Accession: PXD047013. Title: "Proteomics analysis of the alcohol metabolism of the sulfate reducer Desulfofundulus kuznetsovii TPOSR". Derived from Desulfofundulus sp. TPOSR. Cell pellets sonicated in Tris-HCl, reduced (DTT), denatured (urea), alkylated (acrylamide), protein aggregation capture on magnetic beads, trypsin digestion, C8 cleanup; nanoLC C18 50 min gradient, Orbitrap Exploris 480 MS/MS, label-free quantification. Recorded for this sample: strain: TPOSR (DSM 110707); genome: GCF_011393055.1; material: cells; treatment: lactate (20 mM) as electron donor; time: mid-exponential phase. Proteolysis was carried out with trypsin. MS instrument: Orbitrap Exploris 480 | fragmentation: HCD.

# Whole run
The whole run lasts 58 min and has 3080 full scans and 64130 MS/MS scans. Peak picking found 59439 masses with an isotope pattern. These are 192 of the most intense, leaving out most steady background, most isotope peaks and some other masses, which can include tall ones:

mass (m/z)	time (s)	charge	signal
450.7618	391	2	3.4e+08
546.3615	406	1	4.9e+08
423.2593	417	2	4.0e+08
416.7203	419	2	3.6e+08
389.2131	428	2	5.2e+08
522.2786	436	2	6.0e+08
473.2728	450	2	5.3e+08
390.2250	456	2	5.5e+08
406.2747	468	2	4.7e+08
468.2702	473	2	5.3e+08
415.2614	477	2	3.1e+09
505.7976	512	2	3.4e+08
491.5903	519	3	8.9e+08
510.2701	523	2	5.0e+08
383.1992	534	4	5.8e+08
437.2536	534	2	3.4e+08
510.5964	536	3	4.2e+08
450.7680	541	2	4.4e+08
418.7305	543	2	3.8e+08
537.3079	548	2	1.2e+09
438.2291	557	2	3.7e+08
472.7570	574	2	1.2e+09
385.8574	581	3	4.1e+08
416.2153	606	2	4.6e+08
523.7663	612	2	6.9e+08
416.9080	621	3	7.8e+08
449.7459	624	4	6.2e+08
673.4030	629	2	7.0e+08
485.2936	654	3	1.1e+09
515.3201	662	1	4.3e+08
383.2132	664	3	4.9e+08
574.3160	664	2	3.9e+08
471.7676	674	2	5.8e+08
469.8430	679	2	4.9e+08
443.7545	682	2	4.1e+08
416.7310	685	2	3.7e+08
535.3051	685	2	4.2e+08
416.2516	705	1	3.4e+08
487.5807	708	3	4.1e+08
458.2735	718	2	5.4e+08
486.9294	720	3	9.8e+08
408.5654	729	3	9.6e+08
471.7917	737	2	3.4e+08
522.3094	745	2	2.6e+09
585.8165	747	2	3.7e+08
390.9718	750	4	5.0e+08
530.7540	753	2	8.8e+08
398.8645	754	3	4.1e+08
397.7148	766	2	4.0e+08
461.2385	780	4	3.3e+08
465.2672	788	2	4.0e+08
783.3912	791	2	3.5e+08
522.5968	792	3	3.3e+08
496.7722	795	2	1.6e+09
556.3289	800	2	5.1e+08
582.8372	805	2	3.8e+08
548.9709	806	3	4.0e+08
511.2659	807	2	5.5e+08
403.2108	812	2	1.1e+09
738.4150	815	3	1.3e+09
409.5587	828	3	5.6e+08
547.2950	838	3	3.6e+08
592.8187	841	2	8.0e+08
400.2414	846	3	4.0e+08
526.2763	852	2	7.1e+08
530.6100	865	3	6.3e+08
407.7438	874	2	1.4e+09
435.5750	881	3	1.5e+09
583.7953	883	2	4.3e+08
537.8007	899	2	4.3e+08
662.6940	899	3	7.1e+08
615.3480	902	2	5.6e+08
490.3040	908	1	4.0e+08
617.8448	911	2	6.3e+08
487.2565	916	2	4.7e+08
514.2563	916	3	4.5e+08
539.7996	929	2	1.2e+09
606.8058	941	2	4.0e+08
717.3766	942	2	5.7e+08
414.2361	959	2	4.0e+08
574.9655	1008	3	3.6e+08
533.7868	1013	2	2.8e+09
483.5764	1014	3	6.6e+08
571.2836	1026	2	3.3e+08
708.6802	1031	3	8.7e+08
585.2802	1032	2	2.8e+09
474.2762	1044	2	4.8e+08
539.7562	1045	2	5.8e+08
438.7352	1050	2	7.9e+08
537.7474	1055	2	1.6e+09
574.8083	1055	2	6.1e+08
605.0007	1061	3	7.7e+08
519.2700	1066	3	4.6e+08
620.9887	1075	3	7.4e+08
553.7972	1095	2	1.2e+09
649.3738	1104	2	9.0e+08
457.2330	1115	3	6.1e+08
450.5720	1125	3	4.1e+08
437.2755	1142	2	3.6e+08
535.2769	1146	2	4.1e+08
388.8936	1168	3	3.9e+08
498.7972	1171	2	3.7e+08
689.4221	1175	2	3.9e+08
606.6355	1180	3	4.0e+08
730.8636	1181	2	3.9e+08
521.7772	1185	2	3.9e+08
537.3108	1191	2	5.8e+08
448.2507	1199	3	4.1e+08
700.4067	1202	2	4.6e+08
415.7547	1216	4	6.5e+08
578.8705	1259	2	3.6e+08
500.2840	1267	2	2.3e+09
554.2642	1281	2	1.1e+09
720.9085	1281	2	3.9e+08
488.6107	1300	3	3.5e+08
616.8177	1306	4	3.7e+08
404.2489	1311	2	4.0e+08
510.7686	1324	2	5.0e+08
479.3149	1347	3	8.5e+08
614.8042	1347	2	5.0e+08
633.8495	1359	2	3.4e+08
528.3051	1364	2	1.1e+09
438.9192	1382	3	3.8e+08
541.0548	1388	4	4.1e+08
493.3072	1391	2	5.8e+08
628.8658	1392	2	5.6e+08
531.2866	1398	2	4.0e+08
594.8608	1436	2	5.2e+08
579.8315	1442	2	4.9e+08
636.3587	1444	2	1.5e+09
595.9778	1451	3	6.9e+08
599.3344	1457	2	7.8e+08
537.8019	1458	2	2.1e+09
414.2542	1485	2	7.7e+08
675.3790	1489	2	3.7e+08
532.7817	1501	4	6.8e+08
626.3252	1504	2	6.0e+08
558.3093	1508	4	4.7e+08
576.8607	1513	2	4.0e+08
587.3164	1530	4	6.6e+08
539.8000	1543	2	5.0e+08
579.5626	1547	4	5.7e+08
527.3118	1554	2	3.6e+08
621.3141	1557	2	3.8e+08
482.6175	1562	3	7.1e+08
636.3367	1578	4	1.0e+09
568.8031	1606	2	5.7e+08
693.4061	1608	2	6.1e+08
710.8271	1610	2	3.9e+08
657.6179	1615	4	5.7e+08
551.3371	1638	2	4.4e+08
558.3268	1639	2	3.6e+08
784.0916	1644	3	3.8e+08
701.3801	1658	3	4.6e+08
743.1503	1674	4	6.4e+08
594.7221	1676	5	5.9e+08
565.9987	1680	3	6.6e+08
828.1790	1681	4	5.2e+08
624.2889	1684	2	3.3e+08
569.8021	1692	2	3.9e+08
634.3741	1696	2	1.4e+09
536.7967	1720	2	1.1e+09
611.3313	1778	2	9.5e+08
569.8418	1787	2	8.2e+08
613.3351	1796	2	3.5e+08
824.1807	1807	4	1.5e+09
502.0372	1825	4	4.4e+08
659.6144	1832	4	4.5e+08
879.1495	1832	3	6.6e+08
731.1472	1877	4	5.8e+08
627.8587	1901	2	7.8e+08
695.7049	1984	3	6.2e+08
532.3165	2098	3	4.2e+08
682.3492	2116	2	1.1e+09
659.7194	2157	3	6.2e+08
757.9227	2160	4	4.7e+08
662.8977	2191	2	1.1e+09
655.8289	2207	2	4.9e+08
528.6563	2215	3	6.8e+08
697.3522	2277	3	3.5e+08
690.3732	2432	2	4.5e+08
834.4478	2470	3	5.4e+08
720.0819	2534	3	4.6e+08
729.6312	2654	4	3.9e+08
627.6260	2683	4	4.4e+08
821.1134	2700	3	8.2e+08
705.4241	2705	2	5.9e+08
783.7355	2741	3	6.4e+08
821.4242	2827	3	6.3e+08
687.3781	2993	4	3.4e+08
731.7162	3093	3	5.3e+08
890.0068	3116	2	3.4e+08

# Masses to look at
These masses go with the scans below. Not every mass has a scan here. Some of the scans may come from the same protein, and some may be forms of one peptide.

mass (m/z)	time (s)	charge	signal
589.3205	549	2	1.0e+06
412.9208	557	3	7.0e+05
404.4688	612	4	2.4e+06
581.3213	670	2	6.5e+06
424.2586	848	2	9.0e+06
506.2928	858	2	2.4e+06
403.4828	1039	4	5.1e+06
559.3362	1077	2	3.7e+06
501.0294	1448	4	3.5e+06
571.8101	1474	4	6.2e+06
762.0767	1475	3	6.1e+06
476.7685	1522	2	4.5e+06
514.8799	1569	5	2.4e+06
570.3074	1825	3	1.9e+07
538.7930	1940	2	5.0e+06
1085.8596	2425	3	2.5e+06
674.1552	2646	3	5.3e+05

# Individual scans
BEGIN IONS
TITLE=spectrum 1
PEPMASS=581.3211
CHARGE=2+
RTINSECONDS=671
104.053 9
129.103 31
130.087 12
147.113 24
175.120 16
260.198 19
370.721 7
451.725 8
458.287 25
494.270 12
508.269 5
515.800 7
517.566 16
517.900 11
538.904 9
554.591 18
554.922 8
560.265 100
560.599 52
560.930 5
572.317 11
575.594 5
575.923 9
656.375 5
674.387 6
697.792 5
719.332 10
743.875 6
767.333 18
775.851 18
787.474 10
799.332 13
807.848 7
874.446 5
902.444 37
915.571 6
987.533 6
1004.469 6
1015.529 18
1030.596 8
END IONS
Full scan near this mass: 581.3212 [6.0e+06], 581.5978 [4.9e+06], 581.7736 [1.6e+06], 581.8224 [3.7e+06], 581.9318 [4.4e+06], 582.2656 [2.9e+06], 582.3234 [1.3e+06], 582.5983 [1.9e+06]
Best match: MDKIREEIK
Probability: 0.99
From: Oxaloacetate decarboxylase, alpha subunit (SAMN02745219_01775, A0A1M6GL86, Desulfofundulus thermosubterraneus)
Peak annotations: y1 at 147.113, y2 at 260.198, y5 at 674.387, y6 at 787.474, y7 at 915.571, y7²⁺ at 458.287, y8 at 1030.596, y8²⁺ at 515.800, b7 at 902.444, b7²⁺ at 451.725, b8 at 1015.529, b8²⁺ at 508.269, y1-H2O at 129.103, y1-NH3 at 130.087, y5-H2O at 656.375, a7 at 874.446, a8 at 987.533, precursor-H2O²⁺ at 572.317, imm M at 104.053

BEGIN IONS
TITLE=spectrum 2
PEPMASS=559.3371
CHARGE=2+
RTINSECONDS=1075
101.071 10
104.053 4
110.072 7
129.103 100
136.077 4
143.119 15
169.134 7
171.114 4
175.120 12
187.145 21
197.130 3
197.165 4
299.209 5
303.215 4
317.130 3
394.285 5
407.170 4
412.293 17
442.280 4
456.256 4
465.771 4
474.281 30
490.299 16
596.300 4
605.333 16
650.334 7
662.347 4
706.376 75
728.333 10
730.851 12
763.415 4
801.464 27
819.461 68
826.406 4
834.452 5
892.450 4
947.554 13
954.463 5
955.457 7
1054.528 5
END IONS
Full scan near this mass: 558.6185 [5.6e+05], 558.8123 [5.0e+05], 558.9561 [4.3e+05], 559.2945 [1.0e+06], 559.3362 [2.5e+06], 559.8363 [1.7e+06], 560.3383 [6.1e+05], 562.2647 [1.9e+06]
Best match: GLKITDTTLR
Probability: 0.99
From: Oxaloacetate decarboxylase, alpha subunit (SAMN02745219_01775, A0A1M6GL86, Desulfofundulus thermosubterraneus)
Peak annotations: y1 at 175.120, y4 at 490.299, y5 at 605.333, y6 at 706.376, y7 at 819.461, y8 at 947.554, y8²⁺ at 474.281, b2 at 171.114, b3 at 299.209, b4 at 412.293, y8-NH3²⁺ at 465.771, b4-H2O at 394.285, a2 at 143.119

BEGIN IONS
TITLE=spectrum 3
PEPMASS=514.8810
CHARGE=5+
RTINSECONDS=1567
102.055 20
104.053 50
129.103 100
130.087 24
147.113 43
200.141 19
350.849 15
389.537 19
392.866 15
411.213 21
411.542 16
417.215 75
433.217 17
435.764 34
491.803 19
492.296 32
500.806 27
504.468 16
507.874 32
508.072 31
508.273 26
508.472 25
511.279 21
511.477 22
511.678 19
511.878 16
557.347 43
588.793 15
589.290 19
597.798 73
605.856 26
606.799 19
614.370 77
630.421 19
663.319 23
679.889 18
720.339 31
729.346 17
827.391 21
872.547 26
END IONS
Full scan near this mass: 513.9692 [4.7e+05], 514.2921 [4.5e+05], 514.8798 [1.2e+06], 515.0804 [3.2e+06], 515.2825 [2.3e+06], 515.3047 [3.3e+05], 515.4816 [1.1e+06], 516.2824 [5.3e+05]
Best match: EQKPGRKEDGSMNLQEIKELIK
Probability: 0.90
From: Oxaloacetate decarboxylase, alpha subunit (SAMN02745219_01775, A0A1M6GL86, Desulfofundulus thermosubterraneus)
Peak annotations: y1 at 147.113, y5 at 630.421, y7 at 872.547, y8²⁺ at 500.806, y9²⁺ at 557.347, y10²⁺ at 614.370, y11²⁺ at 679.889, b11²⁺ at 606.799, b13²⁺ at 729.346, y1-H2O at 129.103, y1-NH3 at 130.087, y8-H2O²⁺ at 491.803, y8-NH3²⁺ at 492.296, y10-NH3²⁺ at 605.856, b11-H2O²⁺ at 597.798, b12-H2O²⁺ at 663.319, b13-H2O²⁺ at 720.339, a1 at 102.055, precursor-H2O⁵⁺ at 511.279, precursor-NH3⁵⁺ at 511.477, imm M at 104.053, precursor-NH3⁵⁺ 13C at 511.678, precursor-NH3⁵⁺ 13C2 at 511.878

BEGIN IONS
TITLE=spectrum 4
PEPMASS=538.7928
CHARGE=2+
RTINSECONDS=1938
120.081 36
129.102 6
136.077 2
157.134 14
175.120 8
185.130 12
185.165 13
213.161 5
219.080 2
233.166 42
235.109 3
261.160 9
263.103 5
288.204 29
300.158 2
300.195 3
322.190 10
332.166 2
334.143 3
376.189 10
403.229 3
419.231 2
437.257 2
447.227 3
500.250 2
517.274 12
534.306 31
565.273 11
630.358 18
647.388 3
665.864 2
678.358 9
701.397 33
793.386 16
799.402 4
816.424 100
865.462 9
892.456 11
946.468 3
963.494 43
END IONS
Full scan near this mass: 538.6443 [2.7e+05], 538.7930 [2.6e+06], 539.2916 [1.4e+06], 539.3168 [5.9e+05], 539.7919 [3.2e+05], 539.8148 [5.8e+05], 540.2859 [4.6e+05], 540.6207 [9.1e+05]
Best match: IFDALNDLR
Probability: 0.99
From: Oxaloacetate decarboxylase, alpha subunit (SAMN02745219_01775, A0A1M6GL86, Desulfofundulus thermosubterraneus)
Peak annotations: y1 at 175.120, y2 at 288.204, y3 at 403.229, y4 at 517.274, y5 at 630.358, y6 at 701.397, y7 at 816.424, y8 at 963.494, b2 at 261.160, b3 at 376.189, b4 at 447.227, y4-NH3 at 500.250, y7-NH3 at 799.402, y8-NH3 at 946.468, a2 at 233.166, a4 at 419.231, internal AL-CO at 157.134, internal AL at 185.130, internal FD-CO at 235.109, internal FD at 263.103, internal DAL at 300.158, internal FDA at 334.143, imm F at 120.081

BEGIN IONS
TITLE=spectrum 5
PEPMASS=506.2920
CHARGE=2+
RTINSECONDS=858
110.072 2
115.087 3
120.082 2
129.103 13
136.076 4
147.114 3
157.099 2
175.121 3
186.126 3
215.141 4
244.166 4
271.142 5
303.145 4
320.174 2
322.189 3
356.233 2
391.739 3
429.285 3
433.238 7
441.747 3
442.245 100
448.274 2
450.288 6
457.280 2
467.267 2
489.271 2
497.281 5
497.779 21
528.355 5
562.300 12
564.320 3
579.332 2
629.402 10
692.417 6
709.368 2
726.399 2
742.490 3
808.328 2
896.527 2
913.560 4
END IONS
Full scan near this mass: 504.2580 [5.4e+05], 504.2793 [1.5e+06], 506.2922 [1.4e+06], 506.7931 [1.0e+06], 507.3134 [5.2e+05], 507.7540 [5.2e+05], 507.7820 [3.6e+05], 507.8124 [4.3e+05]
Best match: YRIEFRK
Probability: 0.98
From: Radical SAM-linked protein (SAMN02745219_01482, A0A1M6FIU3, Desulfofundulus thermosubterraneus)
Peak annotations: y1 at 147.114, y3 at 450.288, y4 at 579.332, y5 at 692.417, b2 at 320.174, b4 at 562.300, b5 at 709.368, b6²⁺ at 433.238, y1-H2O at 129.103, b2-NH3 at 303.145, precursor-H2O²⁺ at 497.281, precursor-NH3²⁺ at 497.779, imm F at 120.082, imm Y at 136.076

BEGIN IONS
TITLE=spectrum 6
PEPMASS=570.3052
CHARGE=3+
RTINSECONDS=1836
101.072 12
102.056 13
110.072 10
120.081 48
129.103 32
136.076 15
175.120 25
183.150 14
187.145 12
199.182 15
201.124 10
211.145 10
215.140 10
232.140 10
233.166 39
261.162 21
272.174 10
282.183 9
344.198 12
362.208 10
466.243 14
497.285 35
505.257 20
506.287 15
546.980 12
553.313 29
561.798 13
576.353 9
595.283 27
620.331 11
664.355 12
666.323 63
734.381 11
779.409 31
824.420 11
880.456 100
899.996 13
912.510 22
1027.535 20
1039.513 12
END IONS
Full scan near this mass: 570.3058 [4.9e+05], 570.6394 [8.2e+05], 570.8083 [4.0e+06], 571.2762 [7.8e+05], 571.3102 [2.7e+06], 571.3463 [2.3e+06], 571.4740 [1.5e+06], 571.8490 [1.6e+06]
Best match: AGLPLAFSQGFNPHPR
Probability: 0.90
From: Radical SAM-linked protein (SAMN02745219_01482, A0A1M6FIU3, Desulfofundulus thermosubterraneus)
Peak annotations: y1 at 175.120, y2 at 272.174, y4 at 506.287, y5 at 620.331, y7 at 824.420, y9 at 1039.513, y13²⁺ at 734.381, a2 at 101.072, internal PLA at 282.183, imm H at 110.072, imm F at 120.081
Probable second peptide in the scan: IFTLAEYAGR [z=2] - y2 at 232.140, b2 at 261.162, b3 at 362.208, y4 at 466.243, y5 at 595.283, y6 at 666.323, y7 at 779.409, y8 at 880.456

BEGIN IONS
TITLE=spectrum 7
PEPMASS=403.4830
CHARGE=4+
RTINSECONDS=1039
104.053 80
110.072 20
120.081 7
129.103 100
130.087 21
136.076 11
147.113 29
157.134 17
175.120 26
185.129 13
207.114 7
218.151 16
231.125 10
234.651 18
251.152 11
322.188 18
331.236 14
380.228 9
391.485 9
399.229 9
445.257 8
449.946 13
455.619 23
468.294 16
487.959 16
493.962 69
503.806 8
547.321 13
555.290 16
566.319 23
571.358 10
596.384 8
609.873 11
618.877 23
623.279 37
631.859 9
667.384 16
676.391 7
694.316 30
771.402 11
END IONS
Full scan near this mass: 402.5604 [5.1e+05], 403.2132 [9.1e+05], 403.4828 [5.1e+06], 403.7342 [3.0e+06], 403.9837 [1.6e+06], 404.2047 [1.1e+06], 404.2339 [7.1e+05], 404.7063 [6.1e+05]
Best match: MDKIREEIKHLAK
Probability: 0.99
From: Oxaloacetate decarboxylase, alpha subunit (SAMN02745219_01775, A0A1M6GL86, Desulfofundulus thermosubterraneus)
Peak annotations: y1 at 147.113, y2 at 218.151, y3 at 331.236, y4 at 468.294, y4²⁺ at 234.651, y10²⁺ at 618.877, y11³⁺ at 455.619, y12³⁺ at 493.962, y1-H2O at 129.103, y1-NH3 at 130.087, y10-H2O²⁺ at 609.873, precursor-NH3⁴⁺ at 399.229, internal LA-CO at 157.134, internal LA at 185.129, internal HL at 251.152, internal HLA at 322.188, imm M at 104.053, imm H at 110.072

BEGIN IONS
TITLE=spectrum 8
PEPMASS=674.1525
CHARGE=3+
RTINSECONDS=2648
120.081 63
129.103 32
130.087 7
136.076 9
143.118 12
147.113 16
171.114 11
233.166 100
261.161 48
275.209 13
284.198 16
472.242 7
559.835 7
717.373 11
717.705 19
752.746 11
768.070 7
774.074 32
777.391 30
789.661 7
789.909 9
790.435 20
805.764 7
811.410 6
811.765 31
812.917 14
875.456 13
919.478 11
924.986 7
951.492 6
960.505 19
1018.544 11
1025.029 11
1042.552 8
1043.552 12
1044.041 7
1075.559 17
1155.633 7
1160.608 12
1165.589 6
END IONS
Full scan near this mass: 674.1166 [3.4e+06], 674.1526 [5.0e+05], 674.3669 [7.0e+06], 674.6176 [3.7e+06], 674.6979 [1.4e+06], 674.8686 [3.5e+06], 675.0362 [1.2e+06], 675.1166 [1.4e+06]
Best match: no confident match

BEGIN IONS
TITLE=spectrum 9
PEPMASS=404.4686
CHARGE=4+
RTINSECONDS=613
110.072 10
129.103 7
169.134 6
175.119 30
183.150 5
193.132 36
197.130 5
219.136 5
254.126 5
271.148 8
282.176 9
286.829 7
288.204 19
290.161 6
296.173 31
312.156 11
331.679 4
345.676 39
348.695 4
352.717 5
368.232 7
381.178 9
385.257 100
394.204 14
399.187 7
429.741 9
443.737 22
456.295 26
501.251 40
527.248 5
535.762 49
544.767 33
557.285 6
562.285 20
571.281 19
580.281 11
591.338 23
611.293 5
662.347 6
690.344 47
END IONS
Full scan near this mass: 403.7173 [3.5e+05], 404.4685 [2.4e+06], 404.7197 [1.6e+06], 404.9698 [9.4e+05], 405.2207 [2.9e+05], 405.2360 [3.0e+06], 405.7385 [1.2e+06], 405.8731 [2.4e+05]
Best match: NRPGHQPVDSAAPLR
Probability: 0.99
From: Oxaloacetate decarboxylase, alpha subunit (SAMN02745219_01775, A0A1M6GL86, Desulfofundulus thermosubterraneus)
Peak annotations: y1 at 175.119, y2 at 288.204, y3 at 385.257, y3²⁺ at 193.132, y4 at 456.295, b5 at 562.285, b6 at 690.344, b6²⁺ at 345.676, b7²⁺ at 394.204, b8²⁺ at 443.737, b9²⁺ at 501.251, b10²⁺ at 544.767, b11²⁺ at 580.281, y3-NH3 at 368.232, b2-NH3 at 254.126, b10-H2O²⁺ at 535.762, b11-H2O²⁺ at 571.281, a6 at 662.347, internal PV-CO at 169.134, internal PV at 197.130, internal PVD at 312.156, internal PVDS at 399.187, imm H at 110.072

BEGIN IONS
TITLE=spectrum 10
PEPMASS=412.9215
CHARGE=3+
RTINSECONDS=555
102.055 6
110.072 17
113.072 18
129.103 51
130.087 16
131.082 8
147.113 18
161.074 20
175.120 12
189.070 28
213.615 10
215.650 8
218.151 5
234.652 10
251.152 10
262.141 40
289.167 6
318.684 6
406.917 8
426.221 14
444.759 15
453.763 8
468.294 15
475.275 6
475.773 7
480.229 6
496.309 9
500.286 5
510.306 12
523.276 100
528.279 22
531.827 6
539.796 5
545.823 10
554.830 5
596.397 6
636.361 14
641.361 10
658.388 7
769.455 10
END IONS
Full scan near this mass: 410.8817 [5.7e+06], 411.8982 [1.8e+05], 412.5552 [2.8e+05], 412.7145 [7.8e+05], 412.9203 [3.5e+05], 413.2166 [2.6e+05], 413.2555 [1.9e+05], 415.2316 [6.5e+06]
Relative to scan 7, this peptide measures about 374.16 Da lighter. Shared peaks include scan 7's y1, y2, y4 and y4²⁺.
Best match: IREEIKHLAK
Probability: 0.99
From: Oxaloacetate decarboxylase, alpha subunit (SAMN02745219_01775, A0A1M6GL86, Desulfofundulus thermosubterraneus)
Peak annotations: y1 at 147.113, y2 at 218.151, y4 at 468.294, y4²⁺ at 234.652, y5 at 596.397, b4 at 528.279, b5 at 641.361, b6 at 769.455, b7²⁺ at 453.763, b8²⁺ at 510.306, b9²⁺ at 545.823, y1-H2O at 129.103, y1-NH3 at 130.087, y8-H2O²⁺ at 475.275, y8-NH3²⁺ at 475.773, b7-H2O²⁺ at 444.759, a4 at 500.286, precursor-H2O³⁺ at 406.917, imm E at 102.055, imm H at 110.072

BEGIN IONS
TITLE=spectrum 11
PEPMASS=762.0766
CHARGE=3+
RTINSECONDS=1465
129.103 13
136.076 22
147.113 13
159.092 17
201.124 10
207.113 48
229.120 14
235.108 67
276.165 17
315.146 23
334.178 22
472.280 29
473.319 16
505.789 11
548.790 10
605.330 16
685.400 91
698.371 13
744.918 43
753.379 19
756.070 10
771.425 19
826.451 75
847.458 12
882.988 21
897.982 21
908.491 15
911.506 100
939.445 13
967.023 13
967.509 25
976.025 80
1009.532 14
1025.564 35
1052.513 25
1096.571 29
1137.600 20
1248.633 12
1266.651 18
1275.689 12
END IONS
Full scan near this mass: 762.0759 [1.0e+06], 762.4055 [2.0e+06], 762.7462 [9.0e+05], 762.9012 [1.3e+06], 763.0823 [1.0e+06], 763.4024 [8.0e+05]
Best match: AYVEGLYGRPPAPIDPDVARK
Probability: 0.99
From: Oxaloacetate decarboxylase, alpha subunit (SAMN02745219_01775, A0A1M6GL86, Desulfofundulus thermosubterraneus)
Peak annotations: y1 at 147.113, y4 at 473.319, y6 at 685.400, y9²⁺ at 505.789, y12 at 1275.689, y14²⁺ at 744.918, y15²⁺ at 826.451, y16²⁺ at 882.988, y17²⁺ at 911.506, y18²⁺ at 976.025, y19²⁺ at 1025.564, b2 at 235.108, b3 at 334.178, y1-H2O at 129.103, y18-H2O²⁺ at 967.023, y18-NH3²⁺ at 967.509, a2 at 207.113, precursor-H2O³⁺ at 756.070, internal VE-CO at 201.124, internal VE at 229.120, imm Y at 136.076
Probable second peptide in the scan: GAWLSTHGELPVEK [z=2] - b3 at 315.146, y4 at 472.280, y7 at 771.425, y8 at 908.491, y9 at 1009.532, b10 at 1052.513, y10 at 1096.571, b12 at 1248.633

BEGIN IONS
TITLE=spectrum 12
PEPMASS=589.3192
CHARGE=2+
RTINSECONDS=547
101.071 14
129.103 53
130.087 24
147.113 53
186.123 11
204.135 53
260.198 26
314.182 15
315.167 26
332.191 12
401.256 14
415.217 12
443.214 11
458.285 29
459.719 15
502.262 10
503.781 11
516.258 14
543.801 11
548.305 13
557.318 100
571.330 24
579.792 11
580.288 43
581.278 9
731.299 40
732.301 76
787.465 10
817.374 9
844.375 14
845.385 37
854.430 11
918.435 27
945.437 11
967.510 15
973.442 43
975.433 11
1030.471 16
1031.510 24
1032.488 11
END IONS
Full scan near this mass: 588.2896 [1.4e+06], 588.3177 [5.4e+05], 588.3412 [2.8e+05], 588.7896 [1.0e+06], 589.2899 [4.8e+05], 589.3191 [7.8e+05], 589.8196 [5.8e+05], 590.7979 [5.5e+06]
Compared with scan 1, this peptide measures about 16.00 Da heavier. Shared peaks include that scan's y1, y2, y6 and y7²⁺. Moved by the same mass, divided by the ion's charge: that scan's b7 to 918.435, b7²⁺ to 459.719, b8 to 1031.510, b8²⁺ to 516.258.
Best match: M(ox)DKIREEIK
Probability: 0.99
From: Oxaloacetate decarboxylase, alpha subunit (SAMN02745219_01775, A0A1M6GL86, Desulfofundulus thermosubterraneus)
Peak annotations: y1 at 147.113, y2 at 260.198, y6 at 787.465, y7²⁺ at 458.285, b7 at 918.435, b7²⁺ at 459.719, b8 at 1031.510, b8²⁺ at 516.258, y1-H2O at 129.103, y1-NH3 at 130.087, b7-CH4SO at 854.430, precursor-CH4SO²⁺ at 557.318

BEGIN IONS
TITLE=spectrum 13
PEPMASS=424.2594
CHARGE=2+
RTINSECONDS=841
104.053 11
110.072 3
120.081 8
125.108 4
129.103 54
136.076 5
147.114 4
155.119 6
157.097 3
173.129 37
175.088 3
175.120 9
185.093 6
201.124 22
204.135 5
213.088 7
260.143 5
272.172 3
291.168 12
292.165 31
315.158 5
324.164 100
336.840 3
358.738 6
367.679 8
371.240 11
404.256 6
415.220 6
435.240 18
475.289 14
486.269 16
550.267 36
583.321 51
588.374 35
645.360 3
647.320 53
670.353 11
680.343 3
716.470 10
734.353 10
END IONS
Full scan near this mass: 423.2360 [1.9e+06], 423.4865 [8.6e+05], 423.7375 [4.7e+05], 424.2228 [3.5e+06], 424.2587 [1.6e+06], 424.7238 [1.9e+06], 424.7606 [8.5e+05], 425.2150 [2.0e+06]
Best match: MKLAISGK
Probability: 0.99
From: CO dehydrogenase maturation factor (SAMN02745219_00986, A0A1M6DNM1, Desulfofundulus thermosubterraneus)
Peak annotations: y1 at 147.114, y2 at 204.135, y3 at 291.168, y4 at 404.256, y5 at 475.289, y6 at 588.374, y7 at 716.470, y7²⁺ at 358.738, b2 at 260.143, y1-H2O at 129.103, imm M at 104.053

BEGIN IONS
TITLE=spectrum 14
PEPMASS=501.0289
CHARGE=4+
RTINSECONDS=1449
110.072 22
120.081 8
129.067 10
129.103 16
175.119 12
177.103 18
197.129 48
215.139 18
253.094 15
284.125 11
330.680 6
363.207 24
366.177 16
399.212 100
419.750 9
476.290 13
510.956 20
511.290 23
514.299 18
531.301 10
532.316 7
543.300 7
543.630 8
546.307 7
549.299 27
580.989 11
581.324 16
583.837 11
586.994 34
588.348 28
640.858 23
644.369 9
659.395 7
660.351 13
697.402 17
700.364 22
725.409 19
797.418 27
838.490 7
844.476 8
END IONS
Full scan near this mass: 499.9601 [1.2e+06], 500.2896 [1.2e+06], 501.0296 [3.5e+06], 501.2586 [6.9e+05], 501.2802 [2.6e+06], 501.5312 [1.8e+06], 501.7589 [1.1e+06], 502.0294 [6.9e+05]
Best match: Q(deam)ILDHINSQLLHGKVER
Probability: 0.70
Other possibilities: QILDHINSQLLHGKVER as its M+1 isotope, 0.15; something else, 0.15
From: Flagellar protein FliL (SAMN02745219_01576, A0A1M6FWJ1, Desulfofundulus thermosubterraneus)
Peak annotations for the first candidate: y1 at 175.119, y5 at 588.348, y6 at 725.409, y6²⁺ at 363.207, y7 at 838.490, y7²⁺ at 419.750, y8²⁺ at 476.290, y10²⁺ at 583.837, y11²⁺ at 640.858, y12²⁺ at 697.402, y13³⁺ at 510.956, y14³⁺ at 549.299, y15³⁺ at 586.994, y4-NH3 at 514.299, a2 at 215.139, internal DH at 253.094, internal LDH at 366.177, imm H at 110.072, y13³⁺ 13C at 511.290

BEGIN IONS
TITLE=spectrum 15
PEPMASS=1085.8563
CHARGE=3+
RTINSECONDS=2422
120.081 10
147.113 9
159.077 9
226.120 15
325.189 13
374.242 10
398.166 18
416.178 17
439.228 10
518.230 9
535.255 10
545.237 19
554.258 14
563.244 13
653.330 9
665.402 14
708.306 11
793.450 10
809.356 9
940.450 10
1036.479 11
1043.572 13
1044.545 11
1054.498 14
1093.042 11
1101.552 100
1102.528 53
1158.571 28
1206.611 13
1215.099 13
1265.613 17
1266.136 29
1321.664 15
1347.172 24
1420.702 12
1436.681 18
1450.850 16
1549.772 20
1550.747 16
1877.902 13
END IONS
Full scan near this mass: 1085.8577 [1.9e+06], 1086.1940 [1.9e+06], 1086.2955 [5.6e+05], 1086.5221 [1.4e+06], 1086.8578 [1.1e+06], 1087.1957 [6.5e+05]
Best match: unassigned

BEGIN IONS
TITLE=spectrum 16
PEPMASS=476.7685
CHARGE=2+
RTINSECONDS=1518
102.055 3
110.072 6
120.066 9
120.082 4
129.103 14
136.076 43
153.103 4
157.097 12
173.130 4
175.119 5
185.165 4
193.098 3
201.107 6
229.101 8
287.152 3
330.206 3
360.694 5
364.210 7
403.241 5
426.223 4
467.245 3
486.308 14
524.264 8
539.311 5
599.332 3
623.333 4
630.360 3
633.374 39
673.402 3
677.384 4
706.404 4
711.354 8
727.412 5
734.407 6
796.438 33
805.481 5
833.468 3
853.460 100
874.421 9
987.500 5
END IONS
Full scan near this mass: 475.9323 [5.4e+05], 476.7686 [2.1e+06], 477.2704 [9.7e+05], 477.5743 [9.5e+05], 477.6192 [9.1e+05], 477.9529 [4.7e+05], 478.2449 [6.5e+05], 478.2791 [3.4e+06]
Best match: no peptide assigned

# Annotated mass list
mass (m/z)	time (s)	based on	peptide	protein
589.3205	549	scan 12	M(ox)DKIREEIK	Oxaloacetate decarboxylase, alpha subunit (A0A1M6GL86)
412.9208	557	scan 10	IREEIKHLAK	Oxaloacetate decarboxylase, alpha subunit (A0A1M6GL86)
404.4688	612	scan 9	NRPGHQPVDSAAPLR	Oxaloacetate decarboxylase, alpha subunit (A0A1M6GL86)
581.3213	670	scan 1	MDKIREEIK	Oxaloacetate decarboxylase, alpha subunit (A0A1M6GL86)
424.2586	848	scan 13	MKLAISGK	CO dehydrogenase maturation factor (A0A1M6DNM1)
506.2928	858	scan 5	YRIEFRK	Radical SAM-linked protein (A0A1M6FIU3)
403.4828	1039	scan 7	MDKIREEIKHLAK	Oxaloacetate decarboxylase, alpha subunit (A0A1M6GL86)
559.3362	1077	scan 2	GLKITDTTLR	Oxaloacetate decarboxylase, alpha subunit (A0A1M6GL86)
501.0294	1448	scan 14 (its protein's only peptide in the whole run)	Q(deam)ILDHINSQLLHGKVER (uncertain)	Flagellar protein FliL (A0A1M6FWJ1) (rests on one peptide)
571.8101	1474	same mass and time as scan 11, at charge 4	AYVEGLYGRPPAPIDPDVARK	Oxaloacetate decarboxylase, alpha subunit (A0A1M6GL86)
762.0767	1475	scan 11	AYVEGLYGRPPAPIDPDVARK	Oxaloacetate decarboxylase, alpha subunit (A0A1M6GL86)
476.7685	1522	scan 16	unlabelled	-
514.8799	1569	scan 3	EQKPGRKEDGSMNLQEIKELIK	Oxaloacetate decarboxylase, alpha subunit (A0A1M6GL86)
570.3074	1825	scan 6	AGLPLAFSQGFNPHPR	Radical SAM-linked protein (A0A1M6FIU3)
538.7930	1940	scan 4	IFDALNDLR	Oxaloacetate decarboxylase, alpha subunit (A0A1M6GL86)
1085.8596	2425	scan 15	unlabelled	-
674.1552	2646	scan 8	unlabelled	-

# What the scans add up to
- Scans 1, 2, 3, 4, 7, 9, 10, 11 and 12: 8 peptides of Oxaloacetate decarboxylase, alpha subunit (SAMN02745219_01775, A0A1M6GL86, Desulfofundulus thermosubterraneus). These scans cover residues 2-11, 114-122, 366-386, 406-418, 441-455 and 460-481 of its 623 residues.
- Scans 5 and 6: 2 peptides of Radical SAM-linked protein (SAMN02745219_01482, A0A1M6FIU3, Desulfofundulus thermosubterraneus). These scans cover residues 4-10 and 33-48 of its 229 residues.